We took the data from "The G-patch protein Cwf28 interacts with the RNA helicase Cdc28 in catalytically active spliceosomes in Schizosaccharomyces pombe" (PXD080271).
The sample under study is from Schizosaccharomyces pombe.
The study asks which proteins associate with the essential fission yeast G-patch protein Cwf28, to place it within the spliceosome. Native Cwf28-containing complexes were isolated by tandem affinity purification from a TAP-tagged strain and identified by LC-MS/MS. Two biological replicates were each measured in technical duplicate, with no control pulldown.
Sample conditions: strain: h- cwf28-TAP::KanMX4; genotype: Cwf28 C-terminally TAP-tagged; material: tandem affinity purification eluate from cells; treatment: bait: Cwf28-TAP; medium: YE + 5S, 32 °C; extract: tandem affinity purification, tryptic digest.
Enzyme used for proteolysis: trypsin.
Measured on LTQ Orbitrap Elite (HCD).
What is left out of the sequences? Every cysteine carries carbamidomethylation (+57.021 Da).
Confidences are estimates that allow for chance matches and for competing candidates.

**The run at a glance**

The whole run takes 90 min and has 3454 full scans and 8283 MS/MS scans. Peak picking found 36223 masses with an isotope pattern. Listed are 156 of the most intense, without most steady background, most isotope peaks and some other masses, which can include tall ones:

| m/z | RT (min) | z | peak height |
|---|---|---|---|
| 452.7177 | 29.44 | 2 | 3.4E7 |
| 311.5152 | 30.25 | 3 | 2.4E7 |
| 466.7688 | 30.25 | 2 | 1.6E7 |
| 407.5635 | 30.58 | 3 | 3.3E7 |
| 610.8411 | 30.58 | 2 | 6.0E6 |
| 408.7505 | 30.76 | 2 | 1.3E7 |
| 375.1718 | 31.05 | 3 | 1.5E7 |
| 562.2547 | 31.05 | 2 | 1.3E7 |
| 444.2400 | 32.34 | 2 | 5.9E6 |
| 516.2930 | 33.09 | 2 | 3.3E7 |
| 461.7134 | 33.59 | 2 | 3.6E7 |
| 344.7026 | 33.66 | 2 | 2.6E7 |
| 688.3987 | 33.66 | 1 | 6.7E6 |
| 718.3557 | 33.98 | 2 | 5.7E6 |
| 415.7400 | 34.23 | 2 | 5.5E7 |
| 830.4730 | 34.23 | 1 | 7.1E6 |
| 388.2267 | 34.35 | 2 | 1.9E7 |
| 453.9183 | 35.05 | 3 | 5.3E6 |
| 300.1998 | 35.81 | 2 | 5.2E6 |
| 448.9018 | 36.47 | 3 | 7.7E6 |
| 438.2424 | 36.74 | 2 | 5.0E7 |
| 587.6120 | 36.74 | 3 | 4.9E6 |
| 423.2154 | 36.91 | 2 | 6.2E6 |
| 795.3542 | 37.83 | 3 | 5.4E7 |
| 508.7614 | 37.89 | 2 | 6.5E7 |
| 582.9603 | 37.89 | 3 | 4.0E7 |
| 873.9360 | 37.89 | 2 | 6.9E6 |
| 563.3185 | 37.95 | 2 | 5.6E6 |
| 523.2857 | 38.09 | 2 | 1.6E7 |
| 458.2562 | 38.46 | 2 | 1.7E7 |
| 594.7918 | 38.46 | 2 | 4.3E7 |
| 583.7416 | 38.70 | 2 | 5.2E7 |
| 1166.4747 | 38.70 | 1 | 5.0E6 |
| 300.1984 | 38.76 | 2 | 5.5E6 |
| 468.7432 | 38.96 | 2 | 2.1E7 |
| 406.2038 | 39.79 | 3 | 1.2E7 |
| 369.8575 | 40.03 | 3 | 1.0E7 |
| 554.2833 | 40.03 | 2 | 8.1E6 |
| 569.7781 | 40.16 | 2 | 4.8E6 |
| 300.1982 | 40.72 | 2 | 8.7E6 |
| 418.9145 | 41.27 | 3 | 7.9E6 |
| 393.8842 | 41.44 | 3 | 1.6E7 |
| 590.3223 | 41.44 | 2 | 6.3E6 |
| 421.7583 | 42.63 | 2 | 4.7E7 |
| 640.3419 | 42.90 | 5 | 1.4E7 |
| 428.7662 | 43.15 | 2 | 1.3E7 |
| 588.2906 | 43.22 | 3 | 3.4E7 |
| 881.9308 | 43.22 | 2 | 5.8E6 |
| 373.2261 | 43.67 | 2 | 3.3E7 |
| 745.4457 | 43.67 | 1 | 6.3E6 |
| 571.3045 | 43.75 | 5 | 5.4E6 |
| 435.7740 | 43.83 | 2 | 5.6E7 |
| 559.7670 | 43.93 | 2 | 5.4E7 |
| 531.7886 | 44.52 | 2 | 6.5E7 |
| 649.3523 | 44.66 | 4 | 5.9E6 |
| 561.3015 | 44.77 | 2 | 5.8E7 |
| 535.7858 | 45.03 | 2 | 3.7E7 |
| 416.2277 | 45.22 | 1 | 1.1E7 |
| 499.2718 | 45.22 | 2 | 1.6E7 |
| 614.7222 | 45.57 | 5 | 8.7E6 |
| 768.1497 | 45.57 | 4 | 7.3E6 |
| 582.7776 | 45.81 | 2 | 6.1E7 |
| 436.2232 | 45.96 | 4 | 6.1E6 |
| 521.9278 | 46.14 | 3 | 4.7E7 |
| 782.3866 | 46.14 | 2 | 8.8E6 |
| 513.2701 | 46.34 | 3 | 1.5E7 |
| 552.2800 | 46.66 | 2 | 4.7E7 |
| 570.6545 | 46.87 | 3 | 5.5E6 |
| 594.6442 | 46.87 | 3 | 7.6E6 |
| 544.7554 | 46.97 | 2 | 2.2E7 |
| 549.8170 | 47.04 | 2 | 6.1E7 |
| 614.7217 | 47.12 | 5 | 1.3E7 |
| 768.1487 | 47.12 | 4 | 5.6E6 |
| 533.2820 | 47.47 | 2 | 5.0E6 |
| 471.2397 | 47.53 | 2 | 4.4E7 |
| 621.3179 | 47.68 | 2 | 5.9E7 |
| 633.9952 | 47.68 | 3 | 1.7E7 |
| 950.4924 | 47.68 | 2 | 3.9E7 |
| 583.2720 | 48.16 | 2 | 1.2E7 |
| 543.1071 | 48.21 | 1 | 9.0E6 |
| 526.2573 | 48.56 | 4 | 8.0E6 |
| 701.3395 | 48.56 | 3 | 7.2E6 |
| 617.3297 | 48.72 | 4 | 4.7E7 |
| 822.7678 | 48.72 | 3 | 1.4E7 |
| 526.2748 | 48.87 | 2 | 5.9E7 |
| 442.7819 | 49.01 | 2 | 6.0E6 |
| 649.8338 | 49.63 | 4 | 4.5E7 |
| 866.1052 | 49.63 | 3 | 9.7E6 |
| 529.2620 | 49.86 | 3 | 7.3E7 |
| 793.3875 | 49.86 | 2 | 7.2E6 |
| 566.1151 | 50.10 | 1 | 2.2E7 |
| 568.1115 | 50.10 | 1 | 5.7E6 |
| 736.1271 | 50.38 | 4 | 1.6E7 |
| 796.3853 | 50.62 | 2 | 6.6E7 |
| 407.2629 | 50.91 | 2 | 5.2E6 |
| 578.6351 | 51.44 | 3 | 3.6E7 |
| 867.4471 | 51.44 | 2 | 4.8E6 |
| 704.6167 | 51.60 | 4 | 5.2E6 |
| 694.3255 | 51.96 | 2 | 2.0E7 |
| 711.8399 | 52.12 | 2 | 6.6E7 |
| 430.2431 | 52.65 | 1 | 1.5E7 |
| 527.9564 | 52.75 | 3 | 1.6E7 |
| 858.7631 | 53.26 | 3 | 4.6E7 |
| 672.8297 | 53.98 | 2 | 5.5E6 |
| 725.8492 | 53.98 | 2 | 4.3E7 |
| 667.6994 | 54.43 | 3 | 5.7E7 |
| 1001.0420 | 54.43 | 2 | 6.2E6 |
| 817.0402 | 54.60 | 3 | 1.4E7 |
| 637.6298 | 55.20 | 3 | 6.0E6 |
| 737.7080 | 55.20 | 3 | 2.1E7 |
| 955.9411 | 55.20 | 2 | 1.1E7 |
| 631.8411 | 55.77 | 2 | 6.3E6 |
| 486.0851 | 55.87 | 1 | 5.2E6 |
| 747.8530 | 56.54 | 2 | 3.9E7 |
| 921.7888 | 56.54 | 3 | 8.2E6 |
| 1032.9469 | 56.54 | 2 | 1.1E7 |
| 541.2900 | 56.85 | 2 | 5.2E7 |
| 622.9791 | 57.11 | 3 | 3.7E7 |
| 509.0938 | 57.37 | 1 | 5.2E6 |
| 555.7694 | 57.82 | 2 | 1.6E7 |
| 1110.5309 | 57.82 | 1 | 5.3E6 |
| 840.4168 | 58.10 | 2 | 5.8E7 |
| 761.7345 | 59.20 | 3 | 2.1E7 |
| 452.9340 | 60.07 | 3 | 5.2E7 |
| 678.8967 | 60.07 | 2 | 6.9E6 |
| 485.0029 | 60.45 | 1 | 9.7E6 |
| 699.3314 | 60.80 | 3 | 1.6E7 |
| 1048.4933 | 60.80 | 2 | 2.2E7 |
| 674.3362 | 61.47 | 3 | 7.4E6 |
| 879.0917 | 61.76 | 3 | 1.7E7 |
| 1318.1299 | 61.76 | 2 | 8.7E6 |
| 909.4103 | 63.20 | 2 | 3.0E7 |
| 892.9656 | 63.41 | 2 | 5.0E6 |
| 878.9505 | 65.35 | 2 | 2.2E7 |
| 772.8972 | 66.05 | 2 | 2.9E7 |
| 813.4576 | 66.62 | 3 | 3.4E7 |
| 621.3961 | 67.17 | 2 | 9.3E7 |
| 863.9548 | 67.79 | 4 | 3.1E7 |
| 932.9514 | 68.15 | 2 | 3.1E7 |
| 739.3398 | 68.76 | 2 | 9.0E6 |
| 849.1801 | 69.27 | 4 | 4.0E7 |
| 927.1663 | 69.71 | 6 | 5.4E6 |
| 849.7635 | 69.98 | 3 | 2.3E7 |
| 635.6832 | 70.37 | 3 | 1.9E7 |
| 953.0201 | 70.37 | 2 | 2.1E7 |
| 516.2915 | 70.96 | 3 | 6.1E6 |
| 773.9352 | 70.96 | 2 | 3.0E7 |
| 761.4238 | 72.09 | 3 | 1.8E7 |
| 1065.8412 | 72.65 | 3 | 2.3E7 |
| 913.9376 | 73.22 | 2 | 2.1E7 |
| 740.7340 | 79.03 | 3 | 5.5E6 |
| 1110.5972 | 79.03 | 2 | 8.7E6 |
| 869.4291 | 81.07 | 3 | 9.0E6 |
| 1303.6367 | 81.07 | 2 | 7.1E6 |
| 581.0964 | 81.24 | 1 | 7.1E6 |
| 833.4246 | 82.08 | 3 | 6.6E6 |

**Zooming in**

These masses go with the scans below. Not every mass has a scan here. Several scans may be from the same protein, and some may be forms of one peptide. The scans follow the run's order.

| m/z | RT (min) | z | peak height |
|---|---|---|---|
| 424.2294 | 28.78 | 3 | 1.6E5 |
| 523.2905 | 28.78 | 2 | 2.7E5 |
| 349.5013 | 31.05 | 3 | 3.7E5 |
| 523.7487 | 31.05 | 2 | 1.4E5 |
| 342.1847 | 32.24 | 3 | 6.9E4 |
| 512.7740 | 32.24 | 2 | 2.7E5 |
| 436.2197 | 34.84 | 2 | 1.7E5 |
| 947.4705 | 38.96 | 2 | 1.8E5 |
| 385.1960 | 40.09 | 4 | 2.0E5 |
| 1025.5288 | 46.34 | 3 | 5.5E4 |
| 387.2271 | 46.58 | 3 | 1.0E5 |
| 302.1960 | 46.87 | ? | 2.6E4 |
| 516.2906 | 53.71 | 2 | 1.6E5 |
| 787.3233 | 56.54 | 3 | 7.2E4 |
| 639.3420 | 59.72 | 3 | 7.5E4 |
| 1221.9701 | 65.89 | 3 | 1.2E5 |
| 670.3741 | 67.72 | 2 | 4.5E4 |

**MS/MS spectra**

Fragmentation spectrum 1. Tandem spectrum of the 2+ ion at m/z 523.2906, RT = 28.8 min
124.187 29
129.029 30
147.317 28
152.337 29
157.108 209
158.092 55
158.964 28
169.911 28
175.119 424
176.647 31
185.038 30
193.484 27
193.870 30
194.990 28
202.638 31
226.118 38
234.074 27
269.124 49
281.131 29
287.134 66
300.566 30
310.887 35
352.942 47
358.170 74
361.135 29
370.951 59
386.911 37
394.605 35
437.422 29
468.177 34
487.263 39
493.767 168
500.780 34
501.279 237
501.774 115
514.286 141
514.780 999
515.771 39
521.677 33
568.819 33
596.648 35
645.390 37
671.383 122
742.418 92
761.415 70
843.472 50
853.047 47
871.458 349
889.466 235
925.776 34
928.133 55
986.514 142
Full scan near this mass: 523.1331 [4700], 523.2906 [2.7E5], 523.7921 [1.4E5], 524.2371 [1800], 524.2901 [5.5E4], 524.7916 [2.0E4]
Putative peptide: RQTLTAAER (0.85) / anything else (0.15)
Source protein: Pre-mRNA-splicing factor sap61 (sap61, O59706)
What each peak is: 157.108 -> y1-H2O; 158.092 -> y1-NH3; 175.119 -> y1; 287.134 -> y2-NH3; 358.170 -> y3-NH3; 514.286 -> precursor-H2O++; 514.780 -> precursor-NH3++; 671.383 -> b6; 742.418 -> b7; 761.415 -> y7; 843.472 -> a8; 871.458 -> b8; 889.466 -> y8

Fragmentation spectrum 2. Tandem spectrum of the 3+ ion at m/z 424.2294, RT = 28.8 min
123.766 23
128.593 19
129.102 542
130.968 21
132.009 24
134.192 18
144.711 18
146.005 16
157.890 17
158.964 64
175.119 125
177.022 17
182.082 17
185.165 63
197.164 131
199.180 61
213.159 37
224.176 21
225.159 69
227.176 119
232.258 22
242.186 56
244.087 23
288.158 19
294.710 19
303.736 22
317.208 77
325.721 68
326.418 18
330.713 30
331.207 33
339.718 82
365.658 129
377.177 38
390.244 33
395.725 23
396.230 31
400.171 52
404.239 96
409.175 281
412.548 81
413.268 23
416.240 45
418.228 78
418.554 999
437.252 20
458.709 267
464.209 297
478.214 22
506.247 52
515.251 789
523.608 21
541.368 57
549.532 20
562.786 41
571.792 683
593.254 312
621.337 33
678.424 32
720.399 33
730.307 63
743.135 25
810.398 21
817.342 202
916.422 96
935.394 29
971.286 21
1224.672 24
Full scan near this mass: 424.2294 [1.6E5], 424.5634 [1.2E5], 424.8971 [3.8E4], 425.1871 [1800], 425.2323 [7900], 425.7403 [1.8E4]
Putative peptide: KLLVSHESSDR (0.99)
Source protein: Pre-mRNA-splicing factor sap61 (sap61, O59706)
What each peak is: 175.119 -> y1; 185.165 -> internal-LV-CO; 199.180 -> internal-LL-CO; 213.159 -> internal-LV; 224.176 -> b2-H2O; 225.159 -> b2-NH3; 227.176 -> internal-LL; 242.186 -> b2; 330.713 -> b6-H2O++; 331.207 -> b6-NH3++; 339.718 -> b6++; 365.658 -> y6++; 377.177 -> y3; 395.725 -> b7-NH3++; 400.171 -> y7-H2O++; 404.239 -> b7++; 409.175 -> y7++; 418.228 -> precursor-H2O+++; 418.554 -> precursor-NH3+++; 437.252 -> internal-LVSH; 458.709 -> y8++; 464.209 -> y4; 506.247 -> y9-H2O++; 515.251 -> y9++; 541.368 -> b5; 562.786 -> y10-H2O++; 571.792 -> y10++; 593.254 -> y5; 678.424 -> b6; 730.307 -> y6; 817.342 -> y7

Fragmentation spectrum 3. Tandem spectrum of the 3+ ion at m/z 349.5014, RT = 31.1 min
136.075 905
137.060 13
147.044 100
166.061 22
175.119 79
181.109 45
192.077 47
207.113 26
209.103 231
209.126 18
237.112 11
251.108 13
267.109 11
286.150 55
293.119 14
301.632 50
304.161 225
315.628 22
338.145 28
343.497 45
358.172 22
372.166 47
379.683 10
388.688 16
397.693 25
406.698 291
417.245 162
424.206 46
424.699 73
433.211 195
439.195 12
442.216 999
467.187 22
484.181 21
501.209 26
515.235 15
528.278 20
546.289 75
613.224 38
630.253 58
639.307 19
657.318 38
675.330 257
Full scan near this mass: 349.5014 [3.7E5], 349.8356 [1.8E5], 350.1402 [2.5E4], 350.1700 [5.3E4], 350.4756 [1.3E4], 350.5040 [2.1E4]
Putative peptide: YAHEELER (0.99)
Source protein: Pre-mRNA-splicing factor sap61 (sap61, O59706)
What each peak is: 136.075 -> imm. Y; 175.119 -> y1; 181.109 -> internal-AH-CO; 207.113 -> a2; 209.103 -> internal-AH; 209.126 -> y3++; 251.108 -> b4++; 267.109 -> internal-HE; 286.150 -> y2-H2O; 304.161 -> y2; 315.628 -> b5++; 338.145 -> internal-AHE; 343.497 -> precursor-H2O+++; 372.166 -> b3; 397.693 -> y6-H2O++; 406.698 -> y6++; 417.245 -> y3; 433.211 -> y7-H2O++; 442.216 -> y7++; 467.187 -> internal-AHEE; 501.209 -> b4; 528.278 -> y4-H2O; 546.289 -> y4; 630.253 -> b5; 657.318 -> y5-H2O; 675.330 -> y5

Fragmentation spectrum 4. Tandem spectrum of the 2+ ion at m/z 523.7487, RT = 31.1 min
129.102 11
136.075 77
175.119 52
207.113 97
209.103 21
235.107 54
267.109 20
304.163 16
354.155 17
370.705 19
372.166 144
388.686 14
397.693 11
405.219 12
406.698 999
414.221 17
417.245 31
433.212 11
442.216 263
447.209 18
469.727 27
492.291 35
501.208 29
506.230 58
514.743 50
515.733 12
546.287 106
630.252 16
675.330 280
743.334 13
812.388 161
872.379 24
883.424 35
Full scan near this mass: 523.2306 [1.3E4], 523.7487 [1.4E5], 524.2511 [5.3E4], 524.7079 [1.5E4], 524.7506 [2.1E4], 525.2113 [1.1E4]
The same neutral mass as scan 3, in a different charge state and at about the same time. The peaks in common include that scan's b5, y1, y2, y3, y4, y5, y6++ and y7++.
Putative peptide: YAHEELER (0.99)
Source protein: Pre-mRNA-splicing factor sap61 (sap61, O59706)
What each peak is: 136.075 -> imm. Y; 175.119 -> y1; 207.113 -> a2; 209.103 -> internal-AH; 235.107 -> b2; 267.109 -> internal-HE; 304.163 -> y2; 354.155 -> b3-H2O; 372.166 -> b3; 397.693 -> y6-H2O++; 406.698 -> y6++; 417.245 -> y3; 433.212 -> y7-H2O++; 442.216 -> y7++; 501.208 -> b4; 514.743 -> precursor-H2O++; 546.287 -> y4; 630.252 -> b5; 675.330 -> y5; 743.334 -> b6; 812.388 -> y6; 872.379 -> b7; 883.424 -> y7

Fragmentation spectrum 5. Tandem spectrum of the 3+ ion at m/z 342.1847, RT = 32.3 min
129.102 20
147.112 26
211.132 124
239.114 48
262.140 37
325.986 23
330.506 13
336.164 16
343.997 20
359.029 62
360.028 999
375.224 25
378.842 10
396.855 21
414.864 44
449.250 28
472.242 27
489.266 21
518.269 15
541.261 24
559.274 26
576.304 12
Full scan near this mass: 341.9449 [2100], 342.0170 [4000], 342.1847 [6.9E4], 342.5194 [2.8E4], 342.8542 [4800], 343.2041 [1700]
Putative peptide: THPLSNLDK (0.99)
Source protein: Pre-mRNA-splicing factor sap61 (sap61, O59706)
What each peak is: 129.102 -> y1-H2O; 147.112 -> y1; 239.114 -> b2; 262.140 -> y2; 336.164 -> b3; 375.224 -> y3; 449.250 -> b4; 472.242 -> y4-NH3; 489.266 -> y4; 518.269 -> b5-H2O; 559.274 -> y5-NH3; 576.304 -> y5

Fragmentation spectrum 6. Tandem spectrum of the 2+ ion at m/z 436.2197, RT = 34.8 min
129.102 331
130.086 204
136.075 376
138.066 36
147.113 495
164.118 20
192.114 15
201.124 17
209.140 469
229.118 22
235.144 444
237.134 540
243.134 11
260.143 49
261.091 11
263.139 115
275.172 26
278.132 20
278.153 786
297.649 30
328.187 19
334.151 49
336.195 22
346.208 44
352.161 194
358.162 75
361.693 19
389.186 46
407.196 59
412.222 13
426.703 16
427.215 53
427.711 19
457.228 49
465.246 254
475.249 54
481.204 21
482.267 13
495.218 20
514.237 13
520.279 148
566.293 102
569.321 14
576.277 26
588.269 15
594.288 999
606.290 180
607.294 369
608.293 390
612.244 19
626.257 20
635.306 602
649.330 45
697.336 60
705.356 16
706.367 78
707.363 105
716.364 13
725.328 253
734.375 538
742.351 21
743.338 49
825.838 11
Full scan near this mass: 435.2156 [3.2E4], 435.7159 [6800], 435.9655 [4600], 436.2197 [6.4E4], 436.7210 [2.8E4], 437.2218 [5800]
Putative peptide: HVDIEMK (0.99)
Source protein: Large ribosomal subunit protein uL6A (rpl901, Q10232)
What each peak is: 129.102 -> y1-H2O; 130.086 -> y1-NH3; 147.113 -> y1; 201.124 -> internal-DI-CO; 209.140 -> a2; 229.118 -> internal-DI; 237.134 -> b2; 243.134 -> internal-IE; 260.143 -> y2-H2O; 261.091 -> internal-EM; 278.153 -> y2; 297.649 -> b5++; 328.187 -> internal-VDI; 334.151 -> b3-H2O; 352.161 -> b3; 358.162 -> internal-DIE; 389.186 -> y3-H2O; 407.196 -> y3; 427.215 -> precursor-H2O++; 427.711 -> precursor-NH3++; 457.228 -> internal-VDIE; 465.246 -> b4; 520.279 -> y4; 566.293 -> a5; 576.277 -> b5-H2O; 594.288 -> b5; 635.306 -> y5; 697.336 -> a6; 716.364 -> y6-H2O; 725.328 -> b6; 734.375 -> y6
Apparently also in the isolation window: YVMEAGAK (2+, m/z 434.71): 263.139 -> b2; 275.172 -> y3; 346.208 -> y4; 475.249 -> y5; 606.290 -> y6; 705.356 -> y7

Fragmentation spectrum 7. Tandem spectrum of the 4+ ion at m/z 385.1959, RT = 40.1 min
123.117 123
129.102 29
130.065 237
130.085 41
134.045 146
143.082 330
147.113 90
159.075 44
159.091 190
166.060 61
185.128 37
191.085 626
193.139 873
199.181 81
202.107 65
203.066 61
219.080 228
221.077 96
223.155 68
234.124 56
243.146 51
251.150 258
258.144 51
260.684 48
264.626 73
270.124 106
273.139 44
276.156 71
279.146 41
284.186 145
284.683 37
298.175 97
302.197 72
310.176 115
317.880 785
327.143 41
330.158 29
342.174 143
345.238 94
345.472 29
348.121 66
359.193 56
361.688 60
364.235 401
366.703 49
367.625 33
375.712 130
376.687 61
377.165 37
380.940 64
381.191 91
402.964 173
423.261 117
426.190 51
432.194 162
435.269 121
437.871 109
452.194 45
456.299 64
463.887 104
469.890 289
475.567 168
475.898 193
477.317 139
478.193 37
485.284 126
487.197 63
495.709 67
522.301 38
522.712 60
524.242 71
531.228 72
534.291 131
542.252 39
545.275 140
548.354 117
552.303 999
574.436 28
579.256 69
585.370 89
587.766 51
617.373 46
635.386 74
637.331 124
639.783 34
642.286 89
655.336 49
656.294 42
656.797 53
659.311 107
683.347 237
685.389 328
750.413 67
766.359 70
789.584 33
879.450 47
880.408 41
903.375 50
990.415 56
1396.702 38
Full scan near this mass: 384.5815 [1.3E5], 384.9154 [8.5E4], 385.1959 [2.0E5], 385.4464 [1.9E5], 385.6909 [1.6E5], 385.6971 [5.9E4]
Putative peptide: no confident match

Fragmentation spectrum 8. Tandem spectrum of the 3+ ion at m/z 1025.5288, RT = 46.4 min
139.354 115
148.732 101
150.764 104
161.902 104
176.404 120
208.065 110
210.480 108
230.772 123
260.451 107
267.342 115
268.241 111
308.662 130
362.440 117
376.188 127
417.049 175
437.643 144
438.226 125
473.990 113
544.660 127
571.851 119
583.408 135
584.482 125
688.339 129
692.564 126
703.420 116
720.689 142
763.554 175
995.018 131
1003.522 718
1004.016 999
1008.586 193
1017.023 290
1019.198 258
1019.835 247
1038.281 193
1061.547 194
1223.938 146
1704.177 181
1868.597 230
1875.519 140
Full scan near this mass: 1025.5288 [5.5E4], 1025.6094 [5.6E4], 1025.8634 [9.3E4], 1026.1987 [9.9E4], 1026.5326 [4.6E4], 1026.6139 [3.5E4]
Putative peptide: unassigned

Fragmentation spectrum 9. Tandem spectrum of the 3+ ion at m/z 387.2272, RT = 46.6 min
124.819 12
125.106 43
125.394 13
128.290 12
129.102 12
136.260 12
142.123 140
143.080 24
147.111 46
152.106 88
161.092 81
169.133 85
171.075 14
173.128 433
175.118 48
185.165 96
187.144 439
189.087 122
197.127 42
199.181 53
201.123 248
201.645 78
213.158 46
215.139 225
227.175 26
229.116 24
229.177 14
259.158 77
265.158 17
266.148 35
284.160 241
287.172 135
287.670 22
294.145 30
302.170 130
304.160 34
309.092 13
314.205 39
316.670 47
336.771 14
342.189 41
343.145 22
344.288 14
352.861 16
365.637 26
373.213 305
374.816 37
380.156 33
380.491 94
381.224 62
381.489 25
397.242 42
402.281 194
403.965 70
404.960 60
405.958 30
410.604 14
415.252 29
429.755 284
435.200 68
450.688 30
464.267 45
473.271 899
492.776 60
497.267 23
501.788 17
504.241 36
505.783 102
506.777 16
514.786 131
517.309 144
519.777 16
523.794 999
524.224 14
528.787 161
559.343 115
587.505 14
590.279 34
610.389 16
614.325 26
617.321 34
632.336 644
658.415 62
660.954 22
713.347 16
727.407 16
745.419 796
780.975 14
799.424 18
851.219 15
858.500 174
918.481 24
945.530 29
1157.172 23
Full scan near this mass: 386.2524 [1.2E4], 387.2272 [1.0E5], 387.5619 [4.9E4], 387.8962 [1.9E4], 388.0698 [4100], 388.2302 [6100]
Putative peptide: LTSLLDDVRK (0.99)
Source protein: Pre-mRNA-splicing factor sap61 (sap61, O59706)
What each peak is: 129.102 -> y1-H2O; 147.111 -> y1; 161.092 -> internal-TS-CO; 171.075 -> internal-TS-H2O; 173.128 -> internal-SL-CO; 187.144 -> a2; 189.087 -> internal-TS; 197.127 -> b2-H2O; 199.181 -> internal-LL-CO; 201.123 -> internal-SL; 201.645 -> y3++; 215.139 -> b2; 227.175 -> internal-LL; 229.116 -> internal-LD; 259.158 -> y4++; 284.160 -> b3-H2O; 302.170 -> b3; 314.205 -> internal-SLL; 316.670 -> y5++; 373.213 -> y6++; 381.224 -> precursor-H2O+++; 397.242 -> b4-H2O; 402.281 -> y3; 415.252 -> b4; 429.755 -> y7++; 464.267 -> y8-H2O++; 473.271 -> y8++; 514.786 -> y9-H2O++; 517.309 -> y4; 523.794 -> y9++; 614.325 -> y5-H2O; 632.336 -> y5; 727.407 -> y6-H2O; 745.419 -> y6; 858.500 -> y7; 945.530 -> y8

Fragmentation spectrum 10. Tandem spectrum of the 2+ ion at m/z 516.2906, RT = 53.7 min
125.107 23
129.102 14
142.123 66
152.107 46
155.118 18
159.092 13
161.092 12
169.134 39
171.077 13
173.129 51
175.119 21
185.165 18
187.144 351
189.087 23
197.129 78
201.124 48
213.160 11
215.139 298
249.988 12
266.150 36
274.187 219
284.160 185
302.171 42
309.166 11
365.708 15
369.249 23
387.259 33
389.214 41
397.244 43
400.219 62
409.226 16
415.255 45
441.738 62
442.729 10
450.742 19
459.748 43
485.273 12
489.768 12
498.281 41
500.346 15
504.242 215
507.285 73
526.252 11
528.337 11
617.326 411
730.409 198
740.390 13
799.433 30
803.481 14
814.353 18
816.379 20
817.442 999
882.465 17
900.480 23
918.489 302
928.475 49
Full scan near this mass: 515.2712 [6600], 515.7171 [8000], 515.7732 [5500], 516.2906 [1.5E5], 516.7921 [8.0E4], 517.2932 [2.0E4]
Compared with scan 9, this peptide measures about 128.09 Da lighter. Recurring here: scan 9's b2, b3 and b4. Moved by the same mass, divided by the ion's charge: that scan's y3 to 274.187 (y2 here), y4 to 389.214 (y3 here), y5 to 504.242 (y4 here), y6 to 617.326 (y5 here), y6++ to 309.166 (y5++ here).
Putative peptide: LTSLLDDVR (0.99)
Source protein: Pre-mRNA-splicing factor sap61 (sap61, O59706)
What each peak is: 161.092 -> internal-TS-CO; 171.077 -> internal-TS-H2O; 173.129 -> internal-SL-CO; 175.119 -> y1; 187.144 -> a2; 189.087 -> internal-TS; 197.129 -> b2-H2O; 201.124 -> internal-SL; 215.139 -> b2; 274.187 -> y2; 284.160 -> b3-H2O; 302.171 -> b3; 309.166 -> y5++; 365.708 -> y6++; 387.259 -> a4; 389.214 -> y3; 397.244 -> b4-H2O; 400.219 -> y7-H2O++; 409.226 -> y7++; 415.255 -> b4; 450.742 -> y8-H2O++; 459.748 -> y8++; 500.346 -> a5; 504.242 -> y4; 507.285 -> precursor-H2O++; 528.337 -> b5; 617.326 -> y5; 730.409 -> y6; 740.390 -> b7-H2O; 799.433 -> y7-H2O; 817.442 -> y7; 900.480 -> y8-H2O; 918.489 -> y8

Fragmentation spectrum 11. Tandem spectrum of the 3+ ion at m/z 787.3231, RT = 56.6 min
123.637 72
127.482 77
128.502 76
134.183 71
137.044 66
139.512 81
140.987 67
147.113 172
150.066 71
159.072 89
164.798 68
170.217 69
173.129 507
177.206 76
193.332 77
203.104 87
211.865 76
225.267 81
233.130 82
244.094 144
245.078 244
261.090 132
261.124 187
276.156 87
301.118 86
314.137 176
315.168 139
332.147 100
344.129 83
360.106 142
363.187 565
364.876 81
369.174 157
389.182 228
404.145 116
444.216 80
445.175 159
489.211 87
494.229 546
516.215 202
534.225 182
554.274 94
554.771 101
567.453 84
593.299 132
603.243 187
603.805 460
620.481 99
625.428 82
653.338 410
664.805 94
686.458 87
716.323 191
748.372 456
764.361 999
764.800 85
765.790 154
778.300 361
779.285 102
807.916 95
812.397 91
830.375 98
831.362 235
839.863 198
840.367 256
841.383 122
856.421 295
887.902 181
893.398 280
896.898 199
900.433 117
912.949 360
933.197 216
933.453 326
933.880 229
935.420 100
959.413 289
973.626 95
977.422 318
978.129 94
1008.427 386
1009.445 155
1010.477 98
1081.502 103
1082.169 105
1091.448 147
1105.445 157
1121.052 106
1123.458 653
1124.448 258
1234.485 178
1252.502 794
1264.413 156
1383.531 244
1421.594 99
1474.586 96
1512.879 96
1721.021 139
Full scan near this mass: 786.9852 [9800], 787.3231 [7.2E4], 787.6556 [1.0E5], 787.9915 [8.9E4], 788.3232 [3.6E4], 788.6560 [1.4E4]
Putative peptide: ETTMASLNEMEDDEGNVMSEK (0.99)
Source protein: Pre-mRNA-splicing factor sap61 (sap61, O59706)
What each peak is: 147.113 -> y1; 203.104 -> a2; 244.094 -> internal-NE; 245.078 -> internal-ED; 261.090 -> internal-EM; 276.156 -> y2; 314.137 -> b3-H2O; 315.168 -> internal-SLN; 332.147 -> b3; 360.106 -> internal-EDD; 363.187 -> y3; 445.175 -> b4-H2O; 494.229 -> y4; 516.215 -> b5-H2O; 534.225 -> b5; 593.299 -> y5; 603.243 -> b6-H2O; 716.323 -> b7-H2O; 764.361 -> y7; 830.375 -> b8-H2O; 831.362 -> b8-NH3; 893.398 -> y8; 959.413 -> b9-H2O; 977.422 -> b9; 1008.427 -> y9; 1091.448 -> b10-NH3; 1105.445 -> y10-H2O; 1123.458 -> y10; 1234.485 -> y11-H2O; 1252.502 -> y11; 1383.531 -> y12

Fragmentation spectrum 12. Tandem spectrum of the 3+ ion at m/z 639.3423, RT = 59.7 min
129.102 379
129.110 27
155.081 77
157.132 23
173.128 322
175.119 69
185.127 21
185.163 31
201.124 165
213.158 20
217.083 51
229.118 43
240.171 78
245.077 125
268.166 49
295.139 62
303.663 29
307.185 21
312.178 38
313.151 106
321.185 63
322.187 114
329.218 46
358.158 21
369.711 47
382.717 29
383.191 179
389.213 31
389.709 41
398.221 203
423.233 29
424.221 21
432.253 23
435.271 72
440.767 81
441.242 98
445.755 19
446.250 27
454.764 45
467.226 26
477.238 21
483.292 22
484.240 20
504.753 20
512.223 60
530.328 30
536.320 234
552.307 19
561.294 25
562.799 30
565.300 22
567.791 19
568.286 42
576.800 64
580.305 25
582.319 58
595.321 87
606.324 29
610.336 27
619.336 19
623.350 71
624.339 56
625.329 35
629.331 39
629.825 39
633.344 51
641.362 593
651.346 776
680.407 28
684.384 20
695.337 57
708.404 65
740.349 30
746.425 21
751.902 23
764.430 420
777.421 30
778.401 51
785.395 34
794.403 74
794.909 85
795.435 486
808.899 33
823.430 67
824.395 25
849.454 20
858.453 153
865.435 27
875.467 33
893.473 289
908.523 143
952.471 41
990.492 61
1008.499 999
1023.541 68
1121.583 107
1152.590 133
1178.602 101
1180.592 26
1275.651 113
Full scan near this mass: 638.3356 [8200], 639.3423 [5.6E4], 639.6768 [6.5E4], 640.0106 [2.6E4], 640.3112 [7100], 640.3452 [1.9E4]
Putative peptide: SIKPSQPGIDEIDTLFR (0.99)
Source protein: Pre-mRNA-splicing factor sap61 (sap61, O59706)
What each peak is: 155.081 -> internal-PG; 173.128 -> a2; 175.119 -> y1; 201.124 -> b2; 217.083 -> internal-DT; 229.118 -> internal-ID; 245.077 -> internal-DE; 268.166 -> internal-PGI; 295.139 -> internal-PSQ-H2O; 312.178 -> b6-H2O++; 313.151 -> internal-PSQ; 321.185 -> b6++; 322.187 -> y2; 329.218 -> b3; 358.158 -> internal-IDE; 369.711 -> b7++; 382.717 -> y6++; 383.191 -> internal-PGID; 389.213 -> b8-H2O++; 389.709 -> b8-NH3++; 398.221 -> b8++; 435.271 -> y3; 441.242 -> internal-KPSQ; 445.755 -> b9-H2O++; 446.250 -> b9-NH3++; 454.764 -> b9++; 467.226 -> internal-PSQPG; 477.238 -> internal-DTLF; 504.753 -> y8++; 536.320 -> y4; 561.294 -> y9++; 567.791 -> b11-H2O++; 568.286 -> b11-NH3++; 576.800 -> b11++; 580.305 -> internal-PSQPGI; 610.336 -> y16+++; 623.350 -> b6-H2O; 624.339 -> b6-NH3; 629.331 -> y11-H2O++; 629.825 -> y11-NH3++; 633.344 -> b12++; 641.362 -> b6; 651.346 -> y5; 746.425 -> y6-H2O; 764.430 -> y6; 777.421 -> b8-H2O; 778.401 -> b8-NH3; 785.395 -> y14-H2O++; 794.403 -> y14++; 794.909 -> y14++ iso1; 795.435 -> b8; 849.454 -> y15-H2O++; 858.453 -> y15++; 875.467 -> y7-H2O; 893.473 -> y7; 908.523 -> b9; 990.492 -> y8-H2O; 1008.499 -> y8; 1023.541 -> b10; 1121.583 -> y9; 1152.590 -> b11; 1178.602 -> y10; 1275.651 -> y11

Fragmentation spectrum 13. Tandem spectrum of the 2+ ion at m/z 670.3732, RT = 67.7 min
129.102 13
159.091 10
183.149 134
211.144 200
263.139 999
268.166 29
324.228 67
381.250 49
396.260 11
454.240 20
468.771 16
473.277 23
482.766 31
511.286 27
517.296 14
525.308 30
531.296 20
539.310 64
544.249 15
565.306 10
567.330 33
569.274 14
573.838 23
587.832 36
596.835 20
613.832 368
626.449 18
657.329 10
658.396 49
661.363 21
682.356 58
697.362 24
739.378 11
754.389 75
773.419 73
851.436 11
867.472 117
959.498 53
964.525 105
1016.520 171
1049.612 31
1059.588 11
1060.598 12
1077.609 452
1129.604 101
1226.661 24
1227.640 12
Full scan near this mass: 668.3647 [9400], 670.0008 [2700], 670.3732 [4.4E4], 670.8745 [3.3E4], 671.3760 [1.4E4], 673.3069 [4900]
Putative peptide: LPLGWDGKPIPF (0.99)
Source protein: Pre-mRNA-splicing factor sap61 (sap61, O59706)
What each peak is: 159.091 -> imm. W; 183.149 -> a2; 211.144 -> b2; 263.139 -> y2; 268.166 -> internal-PLG; 324.228 -> b3; 381.250 -> b4; 396.260 -> internal-GKPI; 473.277 -> y4; 482.766 -> b9++; 539.310 -> b10++; 565.306 -> y10++; 567.330 -> b5; 569.274 -> internal-PLGWD; 587.832 -> b11++; 613.832 -> y11++; 658.396 -> y6; 661.363 -> precursor-H2O++; 682.356 -> b6; 739.378 -> b7; 773.419 -> y7; 867.472 -> b8; 959.498 -> y8; 964.525 -> b9; 1016.520 -> y9; 1049.612 -> a10; 1077.609 -> b10; 1129.604 -> y10; 1226.661 -> y11

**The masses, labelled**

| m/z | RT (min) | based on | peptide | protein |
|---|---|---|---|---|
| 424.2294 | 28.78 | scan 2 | KLLVSHESSDR | sap61 |
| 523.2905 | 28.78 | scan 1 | RQTLTAAER | sap61 |
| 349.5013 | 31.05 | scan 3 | YAHEELER | sap61 |
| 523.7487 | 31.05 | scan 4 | YAHEELER | sap61 |
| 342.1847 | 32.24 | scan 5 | THPLSNLDK | sap61 |
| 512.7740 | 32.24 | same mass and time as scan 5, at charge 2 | THPLSNLDK | sap61 |
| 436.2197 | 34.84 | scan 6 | HVDIEMK | rpl901 |
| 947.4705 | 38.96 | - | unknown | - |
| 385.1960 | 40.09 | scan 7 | unknown | - |
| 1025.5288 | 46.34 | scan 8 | unknown | - |
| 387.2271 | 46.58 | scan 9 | LTSLLDDVRK | sap61 |
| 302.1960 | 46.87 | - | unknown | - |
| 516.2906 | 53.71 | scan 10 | LTSLLDDVR | sap61 |
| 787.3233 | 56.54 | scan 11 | ETTMASLNEMEDDEGNVMSEK | sap61 |
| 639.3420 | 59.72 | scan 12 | SIKPSQPGIDEIDTLFR | sap61 |
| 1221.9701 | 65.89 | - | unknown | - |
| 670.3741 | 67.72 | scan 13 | LPLGWDGKPIPF | sap61 |

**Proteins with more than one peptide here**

- Scans 1, 2, 3, 4, 5, 9, 10, 11, 12 and 13: 9 peptides of Pre-mRNA-splicing factor sap61 (sap61, O59706). These scans cover residues 11-18, 57-67, 112-128, 197-205, 305-314, 323-331, 374-385 and 461-481 of its 492 residues.